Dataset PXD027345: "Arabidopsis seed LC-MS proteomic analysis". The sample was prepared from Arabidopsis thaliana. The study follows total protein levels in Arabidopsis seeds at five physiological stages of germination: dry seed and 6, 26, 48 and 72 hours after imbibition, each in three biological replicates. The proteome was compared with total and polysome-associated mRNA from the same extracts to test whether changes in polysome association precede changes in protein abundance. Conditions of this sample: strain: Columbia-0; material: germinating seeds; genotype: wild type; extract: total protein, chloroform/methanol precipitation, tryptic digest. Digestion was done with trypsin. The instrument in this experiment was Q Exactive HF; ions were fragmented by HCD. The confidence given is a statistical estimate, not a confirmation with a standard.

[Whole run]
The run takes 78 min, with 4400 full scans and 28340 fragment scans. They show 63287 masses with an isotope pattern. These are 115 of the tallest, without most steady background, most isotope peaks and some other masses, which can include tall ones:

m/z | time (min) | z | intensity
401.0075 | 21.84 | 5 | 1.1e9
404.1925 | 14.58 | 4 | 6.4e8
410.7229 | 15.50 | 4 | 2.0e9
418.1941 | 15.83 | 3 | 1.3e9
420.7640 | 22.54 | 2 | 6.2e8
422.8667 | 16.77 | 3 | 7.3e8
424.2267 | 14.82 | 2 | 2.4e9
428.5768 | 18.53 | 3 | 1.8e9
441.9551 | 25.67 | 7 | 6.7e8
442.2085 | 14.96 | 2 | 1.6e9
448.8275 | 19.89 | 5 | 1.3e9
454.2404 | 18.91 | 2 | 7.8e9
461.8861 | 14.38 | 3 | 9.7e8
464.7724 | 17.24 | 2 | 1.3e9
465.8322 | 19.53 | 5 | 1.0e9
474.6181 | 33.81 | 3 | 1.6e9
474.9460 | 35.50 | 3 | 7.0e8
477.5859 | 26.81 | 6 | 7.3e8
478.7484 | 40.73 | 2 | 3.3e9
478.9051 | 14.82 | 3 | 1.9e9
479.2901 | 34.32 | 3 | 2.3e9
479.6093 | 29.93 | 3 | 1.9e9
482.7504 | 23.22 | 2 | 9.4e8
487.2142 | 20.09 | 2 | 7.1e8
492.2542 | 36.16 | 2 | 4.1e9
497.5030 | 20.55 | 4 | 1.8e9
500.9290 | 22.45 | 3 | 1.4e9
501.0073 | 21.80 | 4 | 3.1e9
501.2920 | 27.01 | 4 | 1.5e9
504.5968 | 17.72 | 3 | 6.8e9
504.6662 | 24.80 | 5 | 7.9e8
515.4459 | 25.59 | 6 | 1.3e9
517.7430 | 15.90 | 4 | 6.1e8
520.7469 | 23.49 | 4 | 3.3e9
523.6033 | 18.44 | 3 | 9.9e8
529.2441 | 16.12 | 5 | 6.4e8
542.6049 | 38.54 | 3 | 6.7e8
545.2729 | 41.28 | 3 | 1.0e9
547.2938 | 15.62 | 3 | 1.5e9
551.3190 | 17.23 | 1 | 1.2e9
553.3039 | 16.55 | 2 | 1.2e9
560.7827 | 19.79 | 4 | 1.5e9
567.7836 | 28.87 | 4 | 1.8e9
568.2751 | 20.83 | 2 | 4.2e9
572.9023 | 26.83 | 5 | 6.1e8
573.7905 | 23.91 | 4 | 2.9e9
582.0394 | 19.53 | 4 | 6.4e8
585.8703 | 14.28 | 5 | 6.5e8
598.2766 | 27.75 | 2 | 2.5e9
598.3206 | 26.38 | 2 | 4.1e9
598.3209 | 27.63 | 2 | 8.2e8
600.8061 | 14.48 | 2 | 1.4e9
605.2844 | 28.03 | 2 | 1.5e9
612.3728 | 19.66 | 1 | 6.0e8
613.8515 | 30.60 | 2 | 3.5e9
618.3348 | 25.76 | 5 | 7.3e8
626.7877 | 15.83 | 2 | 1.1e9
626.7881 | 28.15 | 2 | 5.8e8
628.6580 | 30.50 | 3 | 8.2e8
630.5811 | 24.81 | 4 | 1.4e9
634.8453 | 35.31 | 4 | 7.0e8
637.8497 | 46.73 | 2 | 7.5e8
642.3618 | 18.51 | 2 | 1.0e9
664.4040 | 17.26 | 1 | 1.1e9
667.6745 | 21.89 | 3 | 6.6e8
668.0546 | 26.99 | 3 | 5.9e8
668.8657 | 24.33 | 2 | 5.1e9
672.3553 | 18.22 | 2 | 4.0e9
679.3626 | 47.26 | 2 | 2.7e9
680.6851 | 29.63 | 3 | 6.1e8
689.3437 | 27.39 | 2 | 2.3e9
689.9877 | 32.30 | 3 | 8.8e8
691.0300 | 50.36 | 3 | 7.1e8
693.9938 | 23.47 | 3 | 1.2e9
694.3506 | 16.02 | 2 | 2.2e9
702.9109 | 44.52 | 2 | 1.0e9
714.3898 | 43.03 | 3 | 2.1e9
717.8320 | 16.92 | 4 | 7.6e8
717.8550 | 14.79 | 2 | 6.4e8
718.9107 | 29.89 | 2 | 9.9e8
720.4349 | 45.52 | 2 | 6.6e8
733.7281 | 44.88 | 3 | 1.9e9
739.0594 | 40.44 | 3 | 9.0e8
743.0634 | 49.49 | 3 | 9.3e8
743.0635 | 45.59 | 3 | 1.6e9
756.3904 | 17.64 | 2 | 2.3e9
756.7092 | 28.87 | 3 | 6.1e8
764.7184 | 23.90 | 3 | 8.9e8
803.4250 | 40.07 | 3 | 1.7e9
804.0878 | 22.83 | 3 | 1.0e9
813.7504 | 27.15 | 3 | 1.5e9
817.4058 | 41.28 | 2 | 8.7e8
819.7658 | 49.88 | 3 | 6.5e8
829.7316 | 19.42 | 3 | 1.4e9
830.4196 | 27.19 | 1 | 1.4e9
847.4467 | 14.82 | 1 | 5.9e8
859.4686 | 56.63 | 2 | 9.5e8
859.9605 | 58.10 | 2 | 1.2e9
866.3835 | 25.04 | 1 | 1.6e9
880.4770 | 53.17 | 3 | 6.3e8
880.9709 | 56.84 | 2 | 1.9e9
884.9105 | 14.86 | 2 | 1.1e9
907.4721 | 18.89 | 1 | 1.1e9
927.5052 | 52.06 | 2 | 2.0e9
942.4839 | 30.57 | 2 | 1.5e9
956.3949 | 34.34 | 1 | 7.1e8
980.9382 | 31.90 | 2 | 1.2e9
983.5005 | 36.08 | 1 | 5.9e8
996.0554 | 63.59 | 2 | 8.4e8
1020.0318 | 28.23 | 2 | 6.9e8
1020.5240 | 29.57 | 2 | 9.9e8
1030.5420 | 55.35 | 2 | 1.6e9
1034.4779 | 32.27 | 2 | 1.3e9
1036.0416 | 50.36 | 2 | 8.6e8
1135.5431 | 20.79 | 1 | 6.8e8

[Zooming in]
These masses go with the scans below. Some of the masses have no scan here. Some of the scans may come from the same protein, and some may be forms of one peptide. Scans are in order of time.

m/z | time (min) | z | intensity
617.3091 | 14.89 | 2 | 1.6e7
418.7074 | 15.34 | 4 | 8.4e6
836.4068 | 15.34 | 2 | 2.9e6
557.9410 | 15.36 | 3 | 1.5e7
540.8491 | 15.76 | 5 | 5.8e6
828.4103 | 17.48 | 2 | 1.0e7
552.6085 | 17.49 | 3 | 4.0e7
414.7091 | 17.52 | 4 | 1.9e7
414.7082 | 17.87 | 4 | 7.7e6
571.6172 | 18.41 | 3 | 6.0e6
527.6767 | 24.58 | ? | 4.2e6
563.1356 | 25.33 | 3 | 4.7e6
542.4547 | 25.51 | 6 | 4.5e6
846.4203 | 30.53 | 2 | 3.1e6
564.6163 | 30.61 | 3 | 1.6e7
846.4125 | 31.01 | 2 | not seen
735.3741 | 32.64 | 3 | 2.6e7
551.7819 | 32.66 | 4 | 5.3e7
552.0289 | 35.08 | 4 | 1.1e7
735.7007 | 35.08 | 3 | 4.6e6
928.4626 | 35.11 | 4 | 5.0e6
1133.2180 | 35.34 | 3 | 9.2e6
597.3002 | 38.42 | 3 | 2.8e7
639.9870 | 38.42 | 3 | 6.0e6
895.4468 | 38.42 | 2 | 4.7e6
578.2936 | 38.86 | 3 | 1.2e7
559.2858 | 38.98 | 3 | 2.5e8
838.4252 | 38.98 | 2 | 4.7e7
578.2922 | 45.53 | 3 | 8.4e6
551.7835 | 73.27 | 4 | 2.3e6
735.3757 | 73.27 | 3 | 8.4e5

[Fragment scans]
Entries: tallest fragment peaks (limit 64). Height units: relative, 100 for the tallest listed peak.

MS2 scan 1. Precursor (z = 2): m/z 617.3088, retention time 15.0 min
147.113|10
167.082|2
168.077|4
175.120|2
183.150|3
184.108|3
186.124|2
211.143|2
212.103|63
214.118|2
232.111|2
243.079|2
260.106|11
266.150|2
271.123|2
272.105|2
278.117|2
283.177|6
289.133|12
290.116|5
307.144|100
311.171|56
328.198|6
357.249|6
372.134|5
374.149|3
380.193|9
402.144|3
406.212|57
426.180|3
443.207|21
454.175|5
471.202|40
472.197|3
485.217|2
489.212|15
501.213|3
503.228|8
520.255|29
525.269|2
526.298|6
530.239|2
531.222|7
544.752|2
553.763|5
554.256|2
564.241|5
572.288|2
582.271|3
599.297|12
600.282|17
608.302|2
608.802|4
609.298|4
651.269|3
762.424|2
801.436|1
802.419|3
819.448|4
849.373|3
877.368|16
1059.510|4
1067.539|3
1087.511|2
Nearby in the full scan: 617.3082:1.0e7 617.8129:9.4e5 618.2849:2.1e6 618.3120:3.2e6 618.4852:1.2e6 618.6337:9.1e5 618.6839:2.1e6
Best hit: RYEDSPEPIK
Certainty: 90%
Peak labels: 147.113 = y1+, 357.249 = y3+, 564.241 = b4+, 651.269 = b5+, 877.368 = b7+, 1087.511 = b9+, 849.373 = a7+, 1059.510 = a9+, 608.302 = parent-H2O++, 608.802 = parent-NH3++, 609.298 = parent-NH3++ isotope

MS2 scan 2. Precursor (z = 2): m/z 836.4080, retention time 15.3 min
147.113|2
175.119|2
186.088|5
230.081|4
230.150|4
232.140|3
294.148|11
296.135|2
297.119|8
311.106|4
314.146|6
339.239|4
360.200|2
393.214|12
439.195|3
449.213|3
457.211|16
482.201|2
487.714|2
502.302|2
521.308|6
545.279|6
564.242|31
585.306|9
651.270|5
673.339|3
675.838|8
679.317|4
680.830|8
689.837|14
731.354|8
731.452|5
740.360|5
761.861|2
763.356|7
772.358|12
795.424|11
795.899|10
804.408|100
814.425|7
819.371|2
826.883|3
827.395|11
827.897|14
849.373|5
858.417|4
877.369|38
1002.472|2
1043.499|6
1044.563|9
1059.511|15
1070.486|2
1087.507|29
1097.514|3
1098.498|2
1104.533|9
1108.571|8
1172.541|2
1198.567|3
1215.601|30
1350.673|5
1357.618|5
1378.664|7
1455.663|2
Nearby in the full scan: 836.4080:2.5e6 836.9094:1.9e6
Against scan 1, this peptide measures about 438.20 Da heavier. The peaks in common include scan 1's b4+, b5+, b7+, b9+ and y1+.
Best hit: RYEDSPEPIKYM[+15.9949]K
Certainty: 99%
Peak labels: 147.113 = y1+, 294.148 = y2+, 457.211 = y3+, 585.306 = y4+, 1108.571 = y9+, 449.213 = b3+, 564.242 = b4+, 651.270 = b5+, 877.369 = b7+, 487.714 = b8++, 1087.507 = b9+, 1215.601 = b10+, 1378.664 = b11+, 689.837 = b11++, 763.356 = b12++, 230.150 = y2-CH4SO+, 393.214 = y3-CH4SO+, 521.308 = y4-CH4SO+, 1070.486 = b9-NH3+, 1198.567 = b10-NH3+, 680.830 = b11-H2O++, 849.373 = a7+, 1059.511 = a9+, 1350.673 = a11+, 804.408 = parent-CH4SO++, 827.395 = parent-H2O++, 827.897 = parent-NH3++, 311.106 = int(YM[+15.9949]), 339.239 = int(PIK), 502.302 = int(PIKY)

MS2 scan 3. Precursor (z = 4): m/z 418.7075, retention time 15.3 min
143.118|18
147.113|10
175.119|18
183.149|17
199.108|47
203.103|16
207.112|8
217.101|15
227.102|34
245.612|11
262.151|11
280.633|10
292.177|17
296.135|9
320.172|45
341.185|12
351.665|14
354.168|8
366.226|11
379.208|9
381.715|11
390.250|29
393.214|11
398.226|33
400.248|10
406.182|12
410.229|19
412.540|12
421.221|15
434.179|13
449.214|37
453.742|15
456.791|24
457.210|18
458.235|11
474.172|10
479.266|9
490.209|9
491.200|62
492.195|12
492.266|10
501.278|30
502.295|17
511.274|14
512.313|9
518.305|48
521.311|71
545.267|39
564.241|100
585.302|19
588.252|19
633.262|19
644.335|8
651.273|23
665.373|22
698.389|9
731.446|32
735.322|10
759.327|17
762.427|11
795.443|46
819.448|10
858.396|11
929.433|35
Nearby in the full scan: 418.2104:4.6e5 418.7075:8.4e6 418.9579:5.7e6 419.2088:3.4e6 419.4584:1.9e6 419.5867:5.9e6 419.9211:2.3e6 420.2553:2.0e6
The same neutral mass as scan 2, at another charge and at about the same time. Shared peaks include scan 2's b3+, b4+, b5+, y1+, y3+ and y4+.
Best hit: RYEDSPEPIKYM[+15.9949]K
Certainty: 99%
Peak labels: 147.113 = y1+, 457.210 = y3+, 585.302 = y4+, 698.389 = y5+, 795.443 = y6+, 398.226 = y6++, 511.274 = y8++, 341.185 = y8+++, 320.172 = b2+, 449.214 = b3+, 564.241 = b4+, 651.273 = b5+, 393.214 = y3-CH4SO+, 521.311 = y4-CH4SO+, 731.446 = y6-CH4SO+, 366.226 = y6-CH4SO++, 453.742 = y7-H2O++, 633.262 = b5-H2O+, 292.177 = a2+, 421.221 = a3+

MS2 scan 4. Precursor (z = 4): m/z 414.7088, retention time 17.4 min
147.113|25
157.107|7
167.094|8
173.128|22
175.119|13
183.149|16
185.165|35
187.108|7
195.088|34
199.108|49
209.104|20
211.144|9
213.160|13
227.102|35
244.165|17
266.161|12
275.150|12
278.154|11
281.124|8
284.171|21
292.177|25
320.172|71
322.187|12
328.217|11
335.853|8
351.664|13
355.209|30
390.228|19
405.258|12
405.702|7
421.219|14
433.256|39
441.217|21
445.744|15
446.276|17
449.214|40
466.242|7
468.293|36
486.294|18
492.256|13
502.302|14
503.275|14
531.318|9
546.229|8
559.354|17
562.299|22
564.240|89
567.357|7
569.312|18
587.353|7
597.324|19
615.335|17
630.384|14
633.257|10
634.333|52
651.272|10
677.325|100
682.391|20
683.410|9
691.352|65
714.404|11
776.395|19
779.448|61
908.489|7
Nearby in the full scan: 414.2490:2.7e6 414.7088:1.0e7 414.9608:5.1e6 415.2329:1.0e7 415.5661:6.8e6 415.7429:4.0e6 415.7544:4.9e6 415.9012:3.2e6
Against scan 3, this peptide measures about 15.99 Da lighter. Recurring here: scan 3's b2+, b3+, b4+, b5+ and y1+. Shifted by that mass, divided by the ion's charge: that scan's y3+ to 441.217, y4+ to 569.312, y5+ to 682.391, y6+ to 779.448, y6++ to 390.228.
Best hit: RYEDSPEPIKYMK
Certainty: 99%
Peak labels: 147.113 = y1+, 278.154 = y2+, 441.217 = y3+, 569.312 = y4+, 682.391 = y5+, 779.448 = y6+, 390.228 = y6++, 908.489 = y7+, 503.275 = y8++, 335.853 = y8+++, 320.172 = b2+, 449.214 = b3+, 564.240 = b4+, 651.272 = b5+, 445.744 = y7-H2O++, 546.229 = b4-H2O+, 633.257 = b5-H2O+, 292.177 = a2+, 421.219 = a3+, 502.302 = int(PIKY)

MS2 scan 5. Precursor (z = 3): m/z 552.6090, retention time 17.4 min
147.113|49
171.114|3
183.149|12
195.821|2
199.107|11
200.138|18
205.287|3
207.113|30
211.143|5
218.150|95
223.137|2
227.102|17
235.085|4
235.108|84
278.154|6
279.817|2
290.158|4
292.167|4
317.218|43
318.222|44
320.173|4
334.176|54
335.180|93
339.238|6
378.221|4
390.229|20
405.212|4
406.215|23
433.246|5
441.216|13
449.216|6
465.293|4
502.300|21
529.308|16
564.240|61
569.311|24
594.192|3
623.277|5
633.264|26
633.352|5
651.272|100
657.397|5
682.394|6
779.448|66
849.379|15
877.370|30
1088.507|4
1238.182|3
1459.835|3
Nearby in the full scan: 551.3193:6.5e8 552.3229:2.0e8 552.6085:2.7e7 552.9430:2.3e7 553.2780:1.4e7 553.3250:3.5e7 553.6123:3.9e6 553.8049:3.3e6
Same neutral mass as scan 4, at another charge and at about the same time. The peaks in common include that scan's b5+, y1+, y2+, y3+, y4+, y5+, y6+ and y6++.
Best hit: RYEDSPEPIKYMK
Certainty: 99%
Peak labels: 147.113 = y1+, 278.154 = y2+, 441.216 = y3+, 569.311 = y4+, 682.394 = y5+, 779.448 = y6+, 390.229 = y6++, 320.173 = b2+, 449.216 = b3+, 564.240 = b4+, 651.272 = b5+, 877.370 = b7+, 633.264 = b5-H2O+, 623.277 = a5+, 849.379 = a7+, 339.238 = int(PIK), 502.300 = int(PIKY)

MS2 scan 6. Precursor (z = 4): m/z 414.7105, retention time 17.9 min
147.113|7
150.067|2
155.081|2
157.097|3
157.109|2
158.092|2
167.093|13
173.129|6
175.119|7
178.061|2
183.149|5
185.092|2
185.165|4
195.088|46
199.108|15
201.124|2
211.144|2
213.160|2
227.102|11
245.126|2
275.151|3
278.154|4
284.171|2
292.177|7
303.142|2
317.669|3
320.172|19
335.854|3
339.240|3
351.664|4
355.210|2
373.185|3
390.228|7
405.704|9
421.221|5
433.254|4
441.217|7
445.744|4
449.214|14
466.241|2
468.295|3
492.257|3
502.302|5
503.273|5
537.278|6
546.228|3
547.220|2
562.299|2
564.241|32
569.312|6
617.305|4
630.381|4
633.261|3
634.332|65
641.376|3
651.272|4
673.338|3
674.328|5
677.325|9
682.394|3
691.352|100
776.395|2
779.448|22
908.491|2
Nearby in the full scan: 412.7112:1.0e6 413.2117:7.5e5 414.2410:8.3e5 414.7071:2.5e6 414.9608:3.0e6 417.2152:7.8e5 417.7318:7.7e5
The same precursor as scan 4. Recurring here: that scan's y3+, y4+, y5+, y6+, y6++, y7+, y8++ and y8+++.
Best hit: RYEDSPEPIKYMK
Certainty: 99%
Peak labels: 147.113 = y1+, 278.154 = y2+, 441.217 = y3+, 569.312 = y4+, 682.394 = y5+, 779.448 = y6+, 390.228 = y6++, 908.491 = y7+, 503.273 = y8++, 335.854 = y8+++, 320.172 = b2+, 449.214 = b3+, 564.241 = b4+, 651.272 = b5+, 445.744 = y7-H2O++, 303.142 = b2-NH3+, 546.228 = b4-H2O+, 547.220 = b4-NH3+, 633.261 = b5-H2O+, 292.177 = a2+, 421.221 = a3+, 339.240 = int(PIK), 502.302 = int(PIKY)

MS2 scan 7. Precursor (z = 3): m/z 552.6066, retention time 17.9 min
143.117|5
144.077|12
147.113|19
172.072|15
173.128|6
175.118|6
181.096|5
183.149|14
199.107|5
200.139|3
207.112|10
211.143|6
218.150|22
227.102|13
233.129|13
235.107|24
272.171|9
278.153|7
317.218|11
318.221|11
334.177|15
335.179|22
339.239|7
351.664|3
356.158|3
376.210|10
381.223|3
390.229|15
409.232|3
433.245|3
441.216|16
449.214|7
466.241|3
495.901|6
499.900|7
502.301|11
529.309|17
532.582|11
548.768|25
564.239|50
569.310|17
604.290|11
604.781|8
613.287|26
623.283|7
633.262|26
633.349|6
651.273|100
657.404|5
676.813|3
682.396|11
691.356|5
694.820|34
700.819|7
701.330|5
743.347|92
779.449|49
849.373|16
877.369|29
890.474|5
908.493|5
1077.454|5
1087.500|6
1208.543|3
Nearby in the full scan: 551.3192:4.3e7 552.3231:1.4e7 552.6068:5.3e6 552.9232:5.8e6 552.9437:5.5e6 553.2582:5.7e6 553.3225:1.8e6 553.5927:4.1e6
The same precursor as scan 5. Recurring here: that scan's b7+, y1+, y2+, y3+, y4+, y5+, y6+ and y6++.
Best hit: RYEDSPEPIKYMK
Certainty: 99%
Peak labels: 147.113 = y1+, 278.153 = y2+, 441.216 = y3+, 569.310 = y4+, 682.396 = y5+, 779.449 = y6+, 390.229 = y6++, 908.493 = y7+, 449.214 = b3+, 564.239 = b4+, 651.273 = b5+, 877.369 = b7+, 1087.500 = b9+, 890.474 = y7-H2O+, 633.262 = b5-H2O+, 623.283 = a5+, 849.373 = a7+, 339.239 = int(PIK), 502.301 = int(PIKY)

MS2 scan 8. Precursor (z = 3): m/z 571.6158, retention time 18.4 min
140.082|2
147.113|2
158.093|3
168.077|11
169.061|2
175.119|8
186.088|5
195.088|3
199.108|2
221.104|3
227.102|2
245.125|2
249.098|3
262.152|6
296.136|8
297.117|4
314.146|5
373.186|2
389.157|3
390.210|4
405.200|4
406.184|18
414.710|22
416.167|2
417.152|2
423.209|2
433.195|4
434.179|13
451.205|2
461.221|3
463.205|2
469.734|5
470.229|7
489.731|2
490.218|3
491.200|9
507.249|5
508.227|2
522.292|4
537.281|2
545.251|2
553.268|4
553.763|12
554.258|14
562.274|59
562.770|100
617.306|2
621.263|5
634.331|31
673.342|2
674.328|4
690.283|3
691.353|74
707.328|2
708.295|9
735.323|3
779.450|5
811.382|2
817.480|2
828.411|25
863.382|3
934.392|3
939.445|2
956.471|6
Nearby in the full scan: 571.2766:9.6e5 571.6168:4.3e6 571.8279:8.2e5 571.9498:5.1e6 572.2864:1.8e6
Best hit: [+57.0215]-RYEDSPEPIKYMK
Certainty: 10%
Other contenders: RYED[+57.0215]SPEPIKYMK (10%); RYE[+57.0215]DSPEPIKYMK (10%); other (70%)
These differ only in where the modification sits.
Peak labels for the first candidate: 147.113 = y1+, 779.450 = y6+, 621.263 = b4+, 708.295 = b5+, 934.392 = b7+, 423.209 = y3-H2O+, 690.283 = b5-H2O+

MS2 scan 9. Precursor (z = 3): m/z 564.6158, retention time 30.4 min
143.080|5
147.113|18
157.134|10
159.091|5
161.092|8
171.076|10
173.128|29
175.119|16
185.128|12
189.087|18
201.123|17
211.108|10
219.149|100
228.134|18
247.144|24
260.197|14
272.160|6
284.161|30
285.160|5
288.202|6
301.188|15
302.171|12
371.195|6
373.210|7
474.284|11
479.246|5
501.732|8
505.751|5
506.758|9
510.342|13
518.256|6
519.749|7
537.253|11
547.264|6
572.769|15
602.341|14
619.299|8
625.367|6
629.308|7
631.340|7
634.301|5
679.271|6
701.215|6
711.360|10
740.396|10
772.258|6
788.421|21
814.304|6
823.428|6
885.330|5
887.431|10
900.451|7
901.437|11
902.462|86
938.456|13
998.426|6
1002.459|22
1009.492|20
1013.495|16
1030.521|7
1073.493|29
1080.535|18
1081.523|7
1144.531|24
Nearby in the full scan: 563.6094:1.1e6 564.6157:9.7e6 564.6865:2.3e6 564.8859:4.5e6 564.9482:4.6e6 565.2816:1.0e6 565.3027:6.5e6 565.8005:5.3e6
Best hit: FVTSLAADM[+15.9949]DDHILK
Certainty: 99%
Peak labels: 147.113 = y1+, 260.197 = y2+, 510.342 = y4+, 625.367 = y5+, 740.396 = y6+, 887.431 = y7+, 1002.459 = y8+, 501.732 = y8++, 1073.493 = y9+, 537.253 = y9++, 1144.531 = y10+, 572.769 = y10++, 629.308 = y11++, 247.144 = b2+, 823.428 = y7-CH4SO+, 938.456 = y8-CH4SO+, 1009.492 = y9-CH4SO+, 1080.535 = y10-CH4SO+, 219.149 = a2+, 272.160 = int(SLA), 284.161 = int(TSL-H2O), 302.171 = int(TSL), 371.195 = int(LAAD), 373.210 = int(TSLA)

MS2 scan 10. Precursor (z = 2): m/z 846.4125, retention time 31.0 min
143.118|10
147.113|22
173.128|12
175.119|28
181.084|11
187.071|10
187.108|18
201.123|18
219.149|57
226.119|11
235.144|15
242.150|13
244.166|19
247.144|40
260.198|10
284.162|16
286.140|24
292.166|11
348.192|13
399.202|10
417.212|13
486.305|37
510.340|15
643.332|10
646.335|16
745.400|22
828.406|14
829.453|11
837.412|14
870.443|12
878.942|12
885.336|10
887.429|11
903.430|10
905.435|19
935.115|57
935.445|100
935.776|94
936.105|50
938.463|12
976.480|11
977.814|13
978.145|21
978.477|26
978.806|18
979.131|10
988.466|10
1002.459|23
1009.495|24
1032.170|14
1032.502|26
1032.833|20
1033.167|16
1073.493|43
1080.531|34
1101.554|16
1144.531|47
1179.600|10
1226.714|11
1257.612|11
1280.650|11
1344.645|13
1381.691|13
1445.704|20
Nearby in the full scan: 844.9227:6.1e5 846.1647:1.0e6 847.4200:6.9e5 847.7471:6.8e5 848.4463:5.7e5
The same neutral mass as scan 9, at another charge. Recurring here: that scan's b2+, y1+, y2+, y4+, y7+, y8+, y9+ and y10+.
Best hit: FVTSLAADM[+15.9949]DDHILK
Certainty: 90%
Peak labels: 147.113 = y1+, 260.198 = y2+, 510.340 = y4+, 887.429 = y7+, 1002.459 = y8+, 1073.493 = y9+, 1144.531 = y10+, 1257.612 = y11+, 1344.645 = y12+, 1445.704 = y13+, 247.144 = b2+, 348.192 = b3+, 938.463 = y8-CH4SO+, 1009.495 = y9-CH4SO+, 1080.531 = y10-CH4SO+, 1280.650 = y12-CH4SO+, 1381.691 = y13-CH4SO+, 417.212 = b4-H2O+, 219.149 = a2+, 837.412 = parent-H2O++

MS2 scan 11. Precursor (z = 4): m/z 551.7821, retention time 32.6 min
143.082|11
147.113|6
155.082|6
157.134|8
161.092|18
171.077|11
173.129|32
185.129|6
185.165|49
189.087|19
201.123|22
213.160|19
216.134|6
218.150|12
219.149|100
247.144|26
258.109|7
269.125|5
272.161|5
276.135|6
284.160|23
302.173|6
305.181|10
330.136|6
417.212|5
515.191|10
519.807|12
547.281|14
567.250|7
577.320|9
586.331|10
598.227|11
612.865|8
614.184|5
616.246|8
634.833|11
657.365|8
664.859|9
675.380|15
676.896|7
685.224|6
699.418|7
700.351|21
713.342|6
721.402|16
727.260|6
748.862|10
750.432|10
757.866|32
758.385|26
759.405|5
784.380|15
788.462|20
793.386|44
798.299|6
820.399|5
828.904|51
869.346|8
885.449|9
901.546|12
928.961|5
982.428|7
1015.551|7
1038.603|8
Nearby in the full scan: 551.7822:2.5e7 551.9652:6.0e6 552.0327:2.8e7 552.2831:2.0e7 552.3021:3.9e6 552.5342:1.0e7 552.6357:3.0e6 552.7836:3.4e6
Relative to scan 9, the neutral mass is about 512.27 Da heavier. Recurring here: scan 9's b2+. Moved by the same mass, divided by the ion's charge: scan 9's y8++ to 757.866 (y13++ here), y9++ to 793.386 (y14++ here), y10++ to 828.904 (y15++ here), y11++ to 885.449 (y16++ here).
Best hit: FVTSLAADMDDHILKNQSKA
Certainty: 99%
Peak labels: 218.150 = y2+, 305.181 = y3+, 547.281 = y5+, 675.380 = y6+, 788.462 = y7+, 901.546 = y8+, 1038.603 = y9+, 519.807 = y9++, 577.320 = y10++, 634.833 = y11++, 700.351 = y12++, 757.866 = y13++, 793.386 = y14++, 828.904 = y15++, 885.449 = y16++, 928.961 = y17++, 247.144 = b2+, 201.123 = y2-NH3+, 657.365 = y6-H2O+, 748.862 = y13-H2O++, 784.380 = y14-H2O++, 417.212 = b4-H2O+, 219.149 = a2+, 143.082 = int(AA), 157.134 = int(LA-CO), 161.092 = int(TS-CO), 171.077 = int(TS-H2O), 185.129 = int(LA), 189.087 = int(TS), 216.134 = int(SK), 258.109 = int(AAD), 272.161 = int(SLA), 284.160 = int(TSL-H2O), 302.173 = int(TSL)

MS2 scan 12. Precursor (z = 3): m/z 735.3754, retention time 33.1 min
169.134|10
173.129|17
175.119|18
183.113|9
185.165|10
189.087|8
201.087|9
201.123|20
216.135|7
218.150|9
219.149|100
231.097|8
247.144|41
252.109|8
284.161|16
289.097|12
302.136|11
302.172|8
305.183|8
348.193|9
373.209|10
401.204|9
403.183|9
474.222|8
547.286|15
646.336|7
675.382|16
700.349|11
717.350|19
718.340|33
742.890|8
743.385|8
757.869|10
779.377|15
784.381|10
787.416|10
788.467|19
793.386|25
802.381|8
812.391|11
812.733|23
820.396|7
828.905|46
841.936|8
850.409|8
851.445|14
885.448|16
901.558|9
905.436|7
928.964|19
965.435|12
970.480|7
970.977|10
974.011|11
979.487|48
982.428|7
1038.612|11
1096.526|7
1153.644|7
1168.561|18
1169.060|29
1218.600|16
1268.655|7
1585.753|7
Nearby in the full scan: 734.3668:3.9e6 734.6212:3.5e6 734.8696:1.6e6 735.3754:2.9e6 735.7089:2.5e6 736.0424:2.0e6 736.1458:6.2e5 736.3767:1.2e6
The same neutral mass as scan 11, in a different charge state. Recurring here: that scan's y8+, y9+, y12++, y13++, y14++, y15++, y16++ and y17++.
Best hit: FVTSLAADMDDHILKNQSKA
Certainty: 99%
Peak labels: 218.150 = y2+, 305.183 = y3+, 547.286 = y5+, 675.382 = y6+, 788.467 = y7+, 901.558 = y8+, 1038.612 = y9+, 1153.644 = y10+, 1268.655 = y11+, 700.349 = y12++, 757.869 = y13++, 1585.753 = y14+, 793.386 = y14++, 828.905 = y15++, 885.448 = y16++, 928.964 = y17++, 979.487 = y18++, 247.144 = b2+, 348.193 = b3+, 201.123 = y2-NH3+, 784.381 = y14-H2O++, 970.480 = y18-H2O++, 970.977 = y18-NH3++, 219.149 = a2+, 189.087 = int(TS), 216.135 = int(SK), 284.161 = int(TSL-H2O), 302.172 = int(TSL), 373.209 = int(TSLA)

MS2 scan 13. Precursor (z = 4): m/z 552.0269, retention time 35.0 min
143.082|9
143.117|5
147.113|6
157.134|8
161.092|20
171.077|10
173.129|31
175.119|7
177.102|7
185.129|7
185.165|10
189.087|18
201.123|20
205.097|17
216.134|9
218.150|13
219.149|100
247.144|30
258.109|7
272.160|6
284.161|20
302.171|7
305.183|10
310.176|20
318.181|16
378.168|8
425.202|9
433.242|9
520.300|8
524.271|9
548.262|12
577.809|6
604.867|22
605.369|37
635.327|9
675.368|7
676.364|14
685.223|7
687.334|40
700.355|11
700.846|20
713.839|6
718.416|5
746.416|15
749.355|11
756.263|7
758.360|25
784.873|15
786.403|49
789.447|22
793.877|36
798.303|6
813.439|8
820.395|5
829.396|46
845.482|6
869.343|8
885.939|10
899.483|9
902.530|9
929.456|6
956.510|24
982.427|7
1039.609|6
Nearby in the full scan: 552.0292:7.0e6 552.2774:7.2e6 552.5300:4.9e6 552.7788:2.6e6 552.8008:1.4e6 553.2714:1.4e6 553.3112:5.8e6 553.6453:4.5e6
Relative to scan 9, this peptide measures about 513.25 Da heavier. Shared peaks include that scan's b2+. Shifted by that mass, divided by the ion's charge: that scan's y8++ to 758.360 (y13++ here), y9++ to 793.877 (y14++ here), y10++ to 829.396 (y15++ here), y11++ to 885.939 (y16++ here).
Best hit: FVTSLAADMDDHILKNESKA
Certainty: 99%
Peak labels: 218.150 = y2+, 305.183 = y3+, 548.262 = y5+, 676.364 = y6+, 789.447 = y7+, 902.530 = y8+, 520.300 = y9++, 577.809 = y10++, 635.327 = y11++, 700.846 = y12++, 758.360 = y13++, 793.877 = y14++, 829.396 = y15++, 885.939 = y16++, 929.456 = y17++, 247.144 = b2+, 201.123 = y2-NH3+, 749.355 = y13-H2O++, 784.873 = y14-H2O++, 219.149 = a2+, 143.082 = int(AA), 157.134 = int(LA-CO), 161.092 = int(TS-CO), 171.077 = int(TS-H2O), 185.129 = int(LA), 189.087 = int(TS), 216.134 = int(SK), 258.109 = int(AAD), 272.160 = int(SLA), 284.161 = int(TSL-H2O), 302.171 = int(TSL)
Likely interfering peptide: FGLVYVDYK [z=2] - 147.113 = y1+, 205.097 = b2+, 310.176 = y2+, 318.181 = b3+, 425.202 = y3+, 524.271 = y4+, 687.334 = y5+, 786.403 = y6+, 899.483 = y7+, 956.510 = y8+

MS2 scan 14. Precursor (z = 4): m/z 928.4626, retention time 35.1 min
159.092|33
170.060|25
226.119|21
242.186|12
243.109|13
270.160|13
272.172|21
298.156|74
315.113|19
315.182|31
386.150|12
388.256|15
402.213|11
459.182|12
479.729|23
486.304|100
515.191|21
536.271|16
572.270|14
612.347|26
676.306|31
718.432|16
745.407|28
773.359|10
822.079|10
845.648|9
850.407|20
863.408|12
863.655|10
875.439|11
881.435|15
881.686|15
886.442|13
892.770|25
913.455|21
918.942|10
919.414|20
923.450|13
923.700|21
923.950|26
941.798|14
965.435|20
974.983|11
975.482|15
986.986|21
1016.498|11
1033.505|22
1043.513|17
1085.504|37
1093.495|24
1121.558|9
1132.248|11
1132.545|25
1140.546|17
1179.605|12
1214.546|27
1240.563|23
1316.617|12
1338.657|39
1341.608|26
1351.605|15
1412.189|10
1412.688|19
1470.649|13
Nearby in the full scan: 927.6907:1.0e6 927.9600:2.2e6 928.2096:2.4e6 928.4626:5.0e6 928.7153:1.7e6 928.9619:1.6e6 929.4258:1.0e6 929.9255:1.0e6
Best hit: WKSENQLFPDAIGHHIQGVTVHEGDWDSHGAIK with an M+2 precursor
Certainty: 99%
Peak labels: 388.256 = y4+, 612.347 = y6+, 913.455 = y8+, 1085.504 = y10+, 1214.546 = y11+, 1351.605 = y12+, 676.306 = y12++, 974.983 = y18++, 1043.513 = y19++, 1140.546 = y21++, 822.079 = y23+++, 1338.657 = y25++, 892.770 = y25+++, 1412.189 = y26++, 941.798 = y26+++, 881.435 = y32++++, 315.182 = b2+, 402.213 = b3+, 773.359 = b6+, 886.442 = b7+, 1033.505 = b8+, 1179.605 = b21++, 875.439 = b23+++, 242.186 = y2-H2O+, 298.156 = b2-NH3+, 1412.688 = b12-NH3+, 1121.558 = b20-NH3++, 923.450 = parent-H2O++++, 923.700 = parent-NH3++++, 243.109 = int(NQ), 459.182 = int(SENQ), 159.092 = Imm-W, 881.686 = y32++++ isotope, 923.950 = parent-NH3++++ isotope, 975.482 = y18++ isotope

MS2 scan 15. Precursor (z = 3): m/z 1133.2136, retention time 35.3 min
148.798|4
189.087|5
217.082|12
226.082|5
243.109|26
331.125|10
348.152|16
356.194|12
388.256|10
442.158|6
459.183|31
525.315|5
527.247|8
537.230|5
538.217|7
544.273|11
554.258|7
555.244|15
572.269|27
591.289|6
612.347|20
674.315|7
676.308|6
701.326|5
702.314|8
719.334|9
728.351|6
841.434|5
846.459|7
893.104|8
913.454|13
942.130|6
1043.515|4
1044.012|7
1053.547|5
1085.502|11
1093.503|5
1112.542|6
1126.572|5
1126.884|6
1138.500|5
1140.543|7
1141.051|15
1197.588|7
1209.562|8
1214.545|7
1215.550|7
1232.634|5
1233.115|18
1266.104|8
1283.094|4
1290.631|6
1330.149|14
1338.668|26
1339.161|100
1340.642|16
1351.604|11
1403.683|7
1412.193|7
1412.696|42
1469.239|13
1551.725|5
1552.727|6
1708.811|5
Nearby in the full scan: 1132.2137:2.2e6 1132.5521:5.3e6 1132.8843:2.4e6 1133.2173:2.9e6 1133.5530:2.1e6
Best hit: SENQLFPDAIGHHIQ[+0.9840]GVTVHEGDWDSHGAIK with an M+2 precursor
Certainty: 90%
Peak labels: 388.256 = y4+, 525.315 = y5+, 612.347 = y6+, 913.454 = y8+, 1085.502 = y10+, 1214.545 = y11+, 1351.604 = y12+, 676.308 = y12++, 1551.725 = y14+, 1044.012 = y19++, 1112.542 = y20++, 1141.051 = y21++, 1197.588 = y22++, 1233.115 = y23++, 1290.631 = y24++, 1339.161 = y25++, 1412.696 = y26++, 1469.239 = y27++, 217.082 = b2+, 331.125 = b3+, 459.183 = b4+, 572.269 = b5+, 719.334 = b6+, 1330.149 = y25-H2O++, 1403.683 = y26-H2O++, 442.158 = b4-NH3+, 554.258 = b5-H2O+, 555.244 = b5-NH3+, 701.326 = b6-H2O+, 702.314 = b6-NH3+, 189.087 = a2+, 544.273 = a5+, 243.109 = int(NQ), 356.194 = int(NQL), 591.289 = int(PDAIGH), 1215.550 = y11+ isotope, 1552.727 = y14+ isotope

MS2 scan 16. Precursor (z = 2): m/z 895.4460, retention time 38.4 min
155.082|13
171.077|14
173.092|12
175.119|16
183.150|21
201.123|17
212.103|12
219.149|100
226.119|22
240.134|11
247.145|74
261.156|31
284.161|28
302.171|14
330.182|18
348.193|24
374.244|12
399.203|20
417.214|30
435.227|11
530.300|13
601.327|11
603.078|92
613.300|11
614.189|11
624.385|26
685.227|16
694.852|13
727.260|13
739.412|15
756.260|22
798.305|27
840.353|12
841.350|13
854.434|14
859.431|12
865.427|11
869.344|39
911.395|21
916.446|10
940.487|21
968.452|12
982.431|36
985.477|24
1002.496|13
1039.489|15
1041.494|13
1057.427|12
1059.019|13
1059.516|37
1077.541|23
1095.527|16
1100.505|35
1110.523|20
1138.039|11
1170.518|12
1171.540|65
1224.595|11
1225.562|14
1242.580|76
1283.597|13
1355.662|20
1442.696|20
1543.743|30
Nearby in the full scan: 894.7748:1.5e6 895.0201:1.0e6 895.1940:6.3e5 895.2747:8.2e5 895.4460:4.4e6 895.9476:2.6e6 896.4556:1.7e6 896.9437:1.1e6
Relative to scan 11, the neutral mass is about 414.22 Da lighter. Recurring here: that scan's b2+. Shifted by that mass: scan 11's y6+ to 261.156 (y2+ here), y7+ to 374.244 (y3+ here), y9+ to 624.385 (y5+ here).
Best hit: FVTSLAADMDDHILKN
Certainty: 99%
Peak labels: 261.156 = y2+, 374.244 = y3+, 624.385 = y5+, 739.412 = y6+, 854.434 = y7+, 985.477 = y8+, 1100.505 = y9+, 1171.540 = y10+, 1242.580 = y11+, 1355.662 = y12+, 1442.696 = y13+, 1543.743 = y14+, 247.145 = b2+, 348.193 = b3+, 435.227 = b4+, 968.452 = y8-NH3+, 1225.562 = y11-NH3+, 330.182 = b3-H2O+, 417.214 = b4-H2O+, 530.300 = b5-H2O+, 219.149 = a2+, 201.123 = int(VT), 284.161 = int(TSL-H2O), 302.171 = int(TSL)

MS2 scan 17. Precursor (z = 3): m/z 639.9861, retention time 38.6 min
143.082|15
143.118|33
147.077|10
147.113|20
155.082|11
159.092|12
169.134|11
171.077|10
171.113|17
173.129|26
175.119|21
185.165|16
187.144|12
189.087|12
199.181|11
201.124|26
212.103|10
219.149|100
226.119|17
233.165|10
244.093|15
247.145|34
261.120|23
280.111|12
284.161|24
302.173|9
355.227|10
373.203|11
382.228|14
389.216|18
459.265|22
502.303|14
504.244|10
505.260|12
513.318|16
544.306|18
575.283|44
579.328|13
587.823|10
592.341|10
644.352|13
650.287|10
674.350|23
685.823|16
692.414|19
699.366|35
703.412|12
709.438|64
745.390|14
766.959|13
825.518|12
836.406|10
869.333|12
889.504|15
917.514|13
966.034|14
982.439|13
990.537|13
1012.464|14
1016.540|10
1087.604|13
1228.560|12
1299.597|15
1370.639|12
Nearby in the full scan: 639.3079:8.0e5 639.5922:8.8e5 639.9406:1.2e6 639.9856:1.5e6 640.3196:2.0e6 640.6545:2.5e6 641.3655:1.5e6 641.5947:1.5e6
Relative to scan 16, this peptide measures about 128.06 Da heavier. The two peak together, so the shorter may have broken off the longer in the ion source. Shared peaks include scan 16's b2+. Moved by the same mass: that scan's y2+ to 389.216 (y3+ here), y3+ to 502.303 (y4+ here), y9+ to 1228.560 (y10+ here), y10+ to 1299.597 (y11+ here), y11+ to 1370.639 (y12+ here).
Best hit: FVTSLAADMDDHILKNQ
Certainty: 99%
Peak labels: 147.077 = y1+, 261.120 = y2+, 389.216 = y3+, 502.303 = y4+, 1228.560 = y10+, 1299.597 = y11+, 1370.639 = y12+, 685.823 = y12++, 836.406 = y15++, 247.145 = b2+, 244.093 = y2-NH3+, 219.149 = a2+, 284.161 = int(TSL-H2O), 302.173 = int(TSL)

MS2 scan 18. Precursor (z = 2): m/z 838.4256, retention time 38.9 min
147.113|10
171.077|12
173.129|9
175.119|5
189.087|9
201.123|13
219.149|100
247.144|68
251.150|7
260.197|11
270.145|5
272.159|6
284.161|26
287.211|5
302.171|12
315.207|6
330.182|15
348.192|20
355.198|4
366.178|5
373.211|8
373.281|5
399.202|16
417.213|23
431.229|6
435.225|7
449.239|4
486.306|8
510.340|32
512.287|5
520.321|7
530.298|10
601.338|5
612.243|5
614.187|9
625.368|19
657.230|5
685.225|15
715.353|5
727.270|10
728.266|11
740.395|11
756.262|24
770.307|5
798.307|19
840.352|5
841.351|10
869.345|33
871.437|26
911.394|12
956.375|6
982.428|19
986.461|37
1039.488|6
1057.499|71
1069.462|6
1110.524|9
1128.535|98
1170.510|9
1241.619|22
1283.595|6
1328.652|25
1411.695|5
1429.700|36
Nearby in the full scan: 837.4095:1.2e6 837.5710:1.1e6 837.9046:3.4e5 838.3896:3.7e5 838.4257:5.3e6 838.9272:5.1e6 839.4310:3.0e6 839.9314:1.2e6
Against scan 10, this peptide measures about 15.97 Da lighter. Shared peaks include that scan's b2+, b3+, y1+, y2+ and y4+. Moved by the same mass: that scan's y7+ to 871.437, y9+ to 1057.499, y10+ to 1128.535, y11+ to 1241.619, y12+ to 1328.652.
Best hit: FVTSLAADMDDHILK
Certainty: 99%
Peak labels: 147.113 = y1+, 260.197 = y2+, 373.281 = y3+, 510.340 = y4+, 625.368 = y5+, 740.395 = y6+, 871.437 = y7+, 986.461 = y8+, 1057.499 = y9+, 1128.535 = y10+, 1241.619 = y11+, 1328.652 = y12+, 1429.700 = y13+, 715.353 = y13++, 247.144 = b2+, 348.192 = b3+, 435.225 = b4+, 1039.488 = y9-H2O+, 1110.524 = y10-H2O+, 1411.695 = y13-H2O+, 330.182 = b3-H2O+, 417.213 = b4-H2O+, 530.298 = b5-H2O+, 601.338 = b6-H2O+, 219.149 = a2+, 171.077 = int(TS-H2O), 173.129 = int(VT-CO), 189.087 = int(TS), 201.123 = int(VT), 251.150 = int(HI), 272.159 = int(SLA), 284.161 = int(TSL-H2O), 302.171 = int(TSL), 366.178 = int(DHI), 373.211 = int(TSLA)

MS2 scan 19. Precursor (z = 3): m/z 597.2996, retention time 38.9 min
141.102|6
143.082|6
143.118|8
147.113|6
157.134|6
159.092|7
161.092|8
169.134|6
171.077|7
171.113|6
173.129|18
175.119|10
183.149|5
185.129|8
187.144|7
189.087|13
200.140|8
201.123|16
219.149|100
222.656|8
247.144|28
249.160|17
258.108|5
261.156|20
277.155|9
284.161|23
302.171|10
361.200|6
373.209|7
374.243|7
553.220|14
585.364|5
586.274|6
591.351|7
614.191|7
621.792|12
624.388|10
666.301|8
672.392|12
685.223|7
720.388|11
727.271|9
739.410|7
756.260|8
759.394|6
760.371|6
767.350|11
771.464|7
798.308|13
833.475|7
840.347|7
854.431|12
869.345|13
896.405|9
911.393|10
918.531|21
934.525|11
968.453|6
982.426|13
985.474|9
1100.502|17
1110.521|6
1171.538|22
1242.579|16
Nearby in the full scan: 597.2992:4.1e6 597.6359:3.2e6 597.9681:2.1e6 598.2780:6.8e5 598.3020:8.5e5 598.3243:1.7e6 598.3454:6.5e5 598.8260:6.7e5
Same neutral mass as scan 16, at another charge and at about the same time. The peaks in common include that scan's y3+, y5+, y6+, y7+, y8+, y9+, y10+ and y11+.
Best hit: FVTSLAADMDDHILKN
Certainty: 99%
Peak labels: 261.156 = y2+, 374.243 = y3+, 624.388 = y5+, 739.410 = y6+, 854.431 = y7+, 985.474 = y8+, 1100.502 = y9+, 1171.538 = y10+, 586.274 = y10++, 1242.579 = y11+, 621.792 = y11++, 247.144 = b2+, 361.200 = y6-H2O++, 968.453 = y8-NH3+, 219.149 = a2+, 258.108 = int(AAD), 284.161 = int(TSL-H2O), 302.171 = int(TSL), 373.209 = int(TSLA)

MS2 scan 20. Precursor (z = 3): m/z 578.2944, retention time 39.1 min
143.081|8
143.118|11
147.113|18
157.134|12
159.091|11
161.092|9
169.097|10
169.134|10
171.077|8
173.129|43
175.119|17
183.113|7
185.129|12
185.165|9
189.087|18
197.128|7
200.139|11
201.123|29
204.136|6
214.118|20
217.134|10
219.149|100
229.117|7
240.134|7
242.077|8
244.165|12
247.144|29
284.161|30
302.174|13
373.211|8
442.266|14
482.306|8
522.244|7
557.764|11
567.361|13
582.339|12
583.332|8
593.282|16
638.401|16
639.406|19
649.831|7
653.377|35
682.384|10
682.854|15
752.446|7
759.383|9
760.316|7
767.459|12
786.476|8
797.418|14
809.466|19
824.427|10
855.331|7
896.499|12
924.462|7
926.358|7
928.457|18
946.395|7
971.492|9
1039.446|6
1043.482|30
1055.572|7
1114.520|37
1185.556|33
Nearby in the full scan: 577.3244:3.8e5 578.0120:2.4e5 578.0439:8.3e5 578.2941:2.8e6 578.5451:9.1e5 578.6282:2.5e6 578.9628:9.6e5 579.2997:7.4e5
Against scan 18, this peptide measures about 57.02 Da heavier. The peaks in common include scan 18's b2+ and y1+. Shifted by that mass: that scan's y4+ to 567.361, y5+ to 682.384, y6+ to 797.418, y7+ to 928.457, y8+ to 1043.482.
Best hit: FVTSLAADMDDH[+57.0215]ILK
Certainty: 65%
Other contenders: FVTSLAADMDDHILK[+57.0215] (10%); other (25%)
These differ only in where the modification sits.
Peak labels for the first candidate: 147.113 = y1+, 567.361 = y4+, 682.384 = y5+, 797.418 = y6+, 928.457 = y7+, 1043.482 = y8+, 522.244 = y8++, 1114.520 = y9+, 557.764 = y9++, 1185.556 = y10+, 593.282 = y10++, 649.831 = y11++, 247.144 = b2+, 219.149 = a2+, 373.211 = int(TSLA)

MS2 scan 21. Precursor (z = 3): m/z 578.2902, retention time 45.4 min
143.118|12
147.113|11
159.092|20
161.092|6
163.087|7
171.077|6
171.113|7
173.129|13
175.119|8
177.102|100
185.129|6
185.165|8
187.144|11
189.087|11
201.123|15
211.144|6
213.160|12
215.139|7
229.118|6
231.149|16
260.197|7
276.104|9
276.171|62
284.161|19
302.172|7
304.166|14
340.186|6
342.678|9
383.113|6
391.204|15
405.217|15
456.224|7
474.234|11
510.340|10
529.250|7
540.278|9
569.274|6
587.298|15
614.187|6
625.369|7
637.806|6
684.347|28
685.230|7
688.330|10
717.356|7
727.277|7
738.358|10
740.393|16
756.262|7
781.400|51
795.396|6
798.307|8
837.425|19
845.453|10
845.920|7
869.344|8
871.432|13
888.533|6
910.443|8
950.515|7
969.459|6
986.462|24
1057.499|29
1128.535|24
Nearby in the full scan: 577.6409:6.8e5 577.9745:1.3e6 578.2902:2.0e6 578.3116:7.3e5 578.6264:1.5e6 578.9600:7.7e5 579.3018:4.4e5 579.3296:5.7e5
Against scan 18, this peptide measures about 57.01 Da heavier. Shared peaks include that scan's y2+, y4+, y5+, y6+, y7+, y8+, y9+ and y10+.
Best hit: [+57.0215]-FVTSLAADMDDHILK
Certainty: 70%
Other contenders: other (30%)
Peak labels: 147.113 = y1+, 260.197 = y2+, 187.144 = y3++, 510.340 = y4+, 625.369 = y5+, 740.393 = y6+, 871.432 = y7+, 986.462 = y8+, 1057.499 = y9+, 529.250 = y9++, 1128.535 = y10+, 304.166 = b2+, 405.217 = b3+, 474.234 = b4-H2O+, 177.102 = a1+, 276.171 = a2+, 161.092 = int(TS-CO), 171.077 = int(TS-H2O), 173.129 = int(VT-CO), 185.129 = int(LA), 189.087 = int(TS), 201.123 = int(VT), 284.161 = int(TSL-H2O), 302.172 = int(TSL)

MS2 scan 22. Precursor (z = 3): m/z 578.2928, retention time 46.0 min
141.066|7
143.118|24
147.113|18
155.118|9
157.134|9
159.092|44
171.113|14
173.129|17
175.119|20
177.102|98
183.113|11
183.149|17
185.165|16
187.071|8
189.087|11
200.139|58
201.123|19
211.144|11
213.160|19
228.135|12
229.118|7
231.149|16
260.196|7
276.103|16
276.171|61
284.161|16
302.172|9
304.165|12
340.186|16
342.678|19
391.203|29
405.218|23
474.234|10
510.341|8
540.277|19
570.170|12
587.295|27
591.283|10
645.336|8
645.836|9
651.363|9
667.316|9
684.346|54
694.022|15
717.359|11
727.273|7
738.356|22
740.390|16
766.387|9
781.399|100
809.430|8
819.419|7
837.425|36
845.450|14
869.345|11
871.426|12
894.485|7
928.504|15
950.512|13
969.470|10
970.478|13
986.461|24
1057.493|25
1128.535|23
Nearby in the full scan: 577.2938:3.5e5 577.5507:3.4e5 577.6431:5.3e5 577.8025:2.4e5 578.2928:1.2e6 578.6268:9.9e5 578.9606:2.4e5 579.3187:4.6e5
Relative to scan 18, this peptide measures about 57.02 Da heavier. Shared peaks include scan 18's y1+, y2+, y4+, y6+, y7+, y8+, y9+ and y10+. Moved by the same mass: scan 18's b2+ to 304.165, b3+ to 405.218.
Best hit: [+57.0215]-FVTSLAADMDDHILK
Certainty: 70%
Other contenders: other (30%)
Peak labels: 147.113 = y1+, 260.196 = y2+, 510.341 = y4+, 740.390 = y6+, 871.426 = y7+, 986.461 = y8+, 1057.493 = y9+, 1128.535 = y10+, 304.165 = b2+, 405.218 = b3+, 474.234 = b4-H2O+, 177.102 = a1+, 276.171 = a2+, 284.161 = int(TSL-H2O), 302.172 = int(TSL)

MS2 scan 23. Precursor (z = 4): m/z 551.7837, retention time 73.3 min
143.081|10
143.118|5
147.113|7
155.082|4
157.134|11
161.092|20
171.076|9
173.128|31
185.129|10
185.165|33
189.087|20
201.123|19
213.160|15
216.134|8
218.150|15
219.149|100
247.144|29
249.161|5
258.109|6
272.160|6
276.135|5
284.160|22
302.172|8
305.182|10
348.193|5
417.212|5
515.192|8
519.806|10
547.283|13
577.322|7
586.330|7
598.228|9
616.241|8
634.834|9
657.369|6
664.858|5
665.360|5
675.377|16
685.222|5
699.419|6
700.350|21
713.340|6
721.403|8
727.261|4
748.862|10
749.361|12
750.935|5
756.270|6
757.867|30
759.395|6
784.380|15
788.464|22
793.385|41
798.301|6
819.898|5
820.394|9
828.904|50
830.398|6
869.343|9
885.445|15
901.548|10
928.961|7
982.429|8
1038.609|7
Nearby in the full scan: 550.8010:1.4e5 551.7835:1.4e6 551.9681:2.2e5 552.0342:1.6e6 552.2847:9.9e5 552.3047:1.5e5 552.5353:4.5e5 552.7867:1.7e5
The same neutral mass as scan 12, in a different charge state, but 40 min later. The peaks in common include that scan's y8+, y9+, y12++, y13++, y14++, y15++, y16++ and y17++.
Best hit: FVTSLAADMDDHILKNQSKA
Certainty: 99%
Peak labels: 218.150 = y2+, 305.182 = y3+, 547.283 = y5+, 675.377 = y6+, 788.464 = y7+, 901.548 = y8+, 1038.609 = y9+, 519.806 = y9++, 577.322 = y10++, 634.834 = y11++, 700.350 = y12++, 757.867 = y13++, 793.385 = y14++, 828.904 = y15++, 885.445 = y16++, 928.961 = y17++, 247.144 = b2+, 348.193 = b3+, 201.123 = y2-NH3+, 657.369 = y6-H2O+, 748.862 = y13-H2O++, 749.361 = y13-NH3++, 784.380 = y14-H2O++, 819.898 = y15-H2O++, 820.394 = y15-NH3++, 417.212 = b4-H2O+, 219.149 = a2+, 143.081 = int(AA), 157.134 = int(LA-CO), 161.092 = int(TS-CO), 171.076 = int(TS-H2O), 185.129 = int(LA), 189.087 = int(TS), 216.134 = int(SK), 258.109 = int(AAD), 272.160 = int(SLA), 284.160 = int(TSL-H2O), 302.172 = int(TSL)

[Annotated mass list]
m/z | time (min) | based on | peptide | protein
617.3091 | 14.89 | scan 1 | RYEDSPEPIK | a variant or close relative of F10B6.35 (Q9LQT7)
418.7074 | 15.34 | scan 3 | RYEDSPEPIKYM[+15.9949]K | a variant or close relative of F10B6.35 (Q9LQT7)
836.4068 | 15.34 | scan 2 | RYEDSPEPIKYM[+15.9949]K | a variant or close relative of F10B6.35 (Q9LQT7)
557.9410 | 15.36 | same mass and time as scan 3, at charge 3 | RYEDSPEPIKYM[+15.9949]K | a variant or close relative of F10B6.35 (Q9LQT7)
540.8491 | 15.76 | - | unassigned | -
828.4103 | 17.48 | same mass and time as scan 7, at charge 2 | RYEDSPEPIKYMK | a variant or close relative of F10B6.35 (Q9LQT7)
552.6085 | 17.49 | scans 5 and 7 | RYEDSPEPIKYMK | a variant or close relative of F10B6.35 (Q9LQT7)
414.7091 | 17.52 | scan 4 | RYEDSPEPIKYMK | a variant or close relative of F10B6.35 (Q9LQT7)
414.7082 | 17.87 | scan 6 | RYEDSPEPIKYMK | a variant or close relative of F10B6.35 (Q9LQT7)
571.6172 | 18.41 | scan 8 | [+57.0215]-RYEDSPEPIKYMK (only a guess) | a variant or close relative of F10B6.35 (Q9LQT7), if the peptide is right
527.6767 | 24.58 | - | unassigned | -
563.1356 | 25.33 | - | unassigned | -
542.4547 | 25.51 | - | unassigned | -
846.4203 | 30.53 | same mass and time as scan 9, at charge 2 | FVTSLAADM[+15.9949]DDHILK | a variant or close relative of F10B6.35 (Q9LQT7)
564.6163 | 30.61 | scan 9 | FVTSLAADM[+15.9949]DDHILK | a variant or close relative of F10B6.35 (Q9LQT7)
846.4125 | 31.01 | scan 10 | FVTSLAADM[+15.9949]DDHILK | a variant or close relative of F10B6.35 (Q9LQT7)
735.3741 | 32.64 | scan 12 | FVTSLAADMDDHILKNQSKA | a variant or close relative of F10B6.35 (Q9LQT7)
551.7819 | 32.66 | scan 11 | FVTSLAADMDDHILKNQSKA | a variant or close relative of F10B6.35 (Q9LQT7)
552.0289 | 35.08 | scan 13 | FVTSLAADMDDHILKNESKA | a variant or close relative of F10B6.35 (Q9LQT7)
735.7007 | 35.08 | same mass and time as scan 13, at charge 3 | FVTSLAADMDDHILKNESKA | a variant or close relative of F10B6.35 (Q9LQT7)
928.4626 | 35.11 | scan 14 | WKSENQLFPDAIGHHIQGVTVHEGDWDSHGAIK with an M+2 precursor | F10B6.35 (Q9LQT7)
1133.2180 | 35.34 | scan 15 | SENQLFPDAIGHHIQ[+0.9840]GVTVHEGDWDSHGAIK with an M+2 precursor | F10B6.35 (Q9LQT7)
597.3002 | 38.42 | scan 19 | FVTSLAADMDDHILKN | a variant or close relative of F10B6.35 (Q9LQT7)
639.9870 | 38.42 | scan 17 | FVTSLAADMDDHILKNQ | a variant or close relative of F10B6.35 (Q9LQT7)
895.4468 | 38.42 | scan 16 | FVTSLAADMDDHILKN | a variant or close relative of F10B6.35 (Q9LQT7)
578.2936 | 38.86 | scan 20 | FVTSLAADMDDH[+57.0215]ILK (uncertain) | a variant or close relative of F10B6.35 (Q9LQT7), if the peptide is right
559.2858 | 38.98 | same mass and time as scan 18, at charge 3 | FVTSLAADMDDHILK | a variant or close relative of F10B6.35 (Q9LQT7)
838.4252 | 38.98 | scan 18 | FVTSLAADMDDHILK | a variant or close relative of F10B6.35 (Q9LQT7)
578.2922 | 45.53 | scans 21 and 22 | [+57.0215]-FVTSLAADMDDHILK (uncertain) | a variant or close relative of F10B6.35 (Q9LQT7), if the peptide is right
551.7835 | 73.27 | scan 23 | FVTSLAADMDDHILKNQSKA | a variant or close relative of F10B6.35 (Q9LQT7)
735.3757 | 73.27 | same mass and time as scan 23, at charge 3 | FVTSLAADMDDHILKNQSKA | a variant or close relative of F10B6.35 (Q9LQT7)

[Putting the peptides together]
- Scans 1, 2, 3, 4, 5, 6, 7, 9, 10, 11, 12, 13, 14, 15, 16, 17, 18, 19 and 23: 9 peptides of F10B6.35 (Q9LQT7) or of its close relatives. Scans 8, 20, 21 and 22 may belong here too.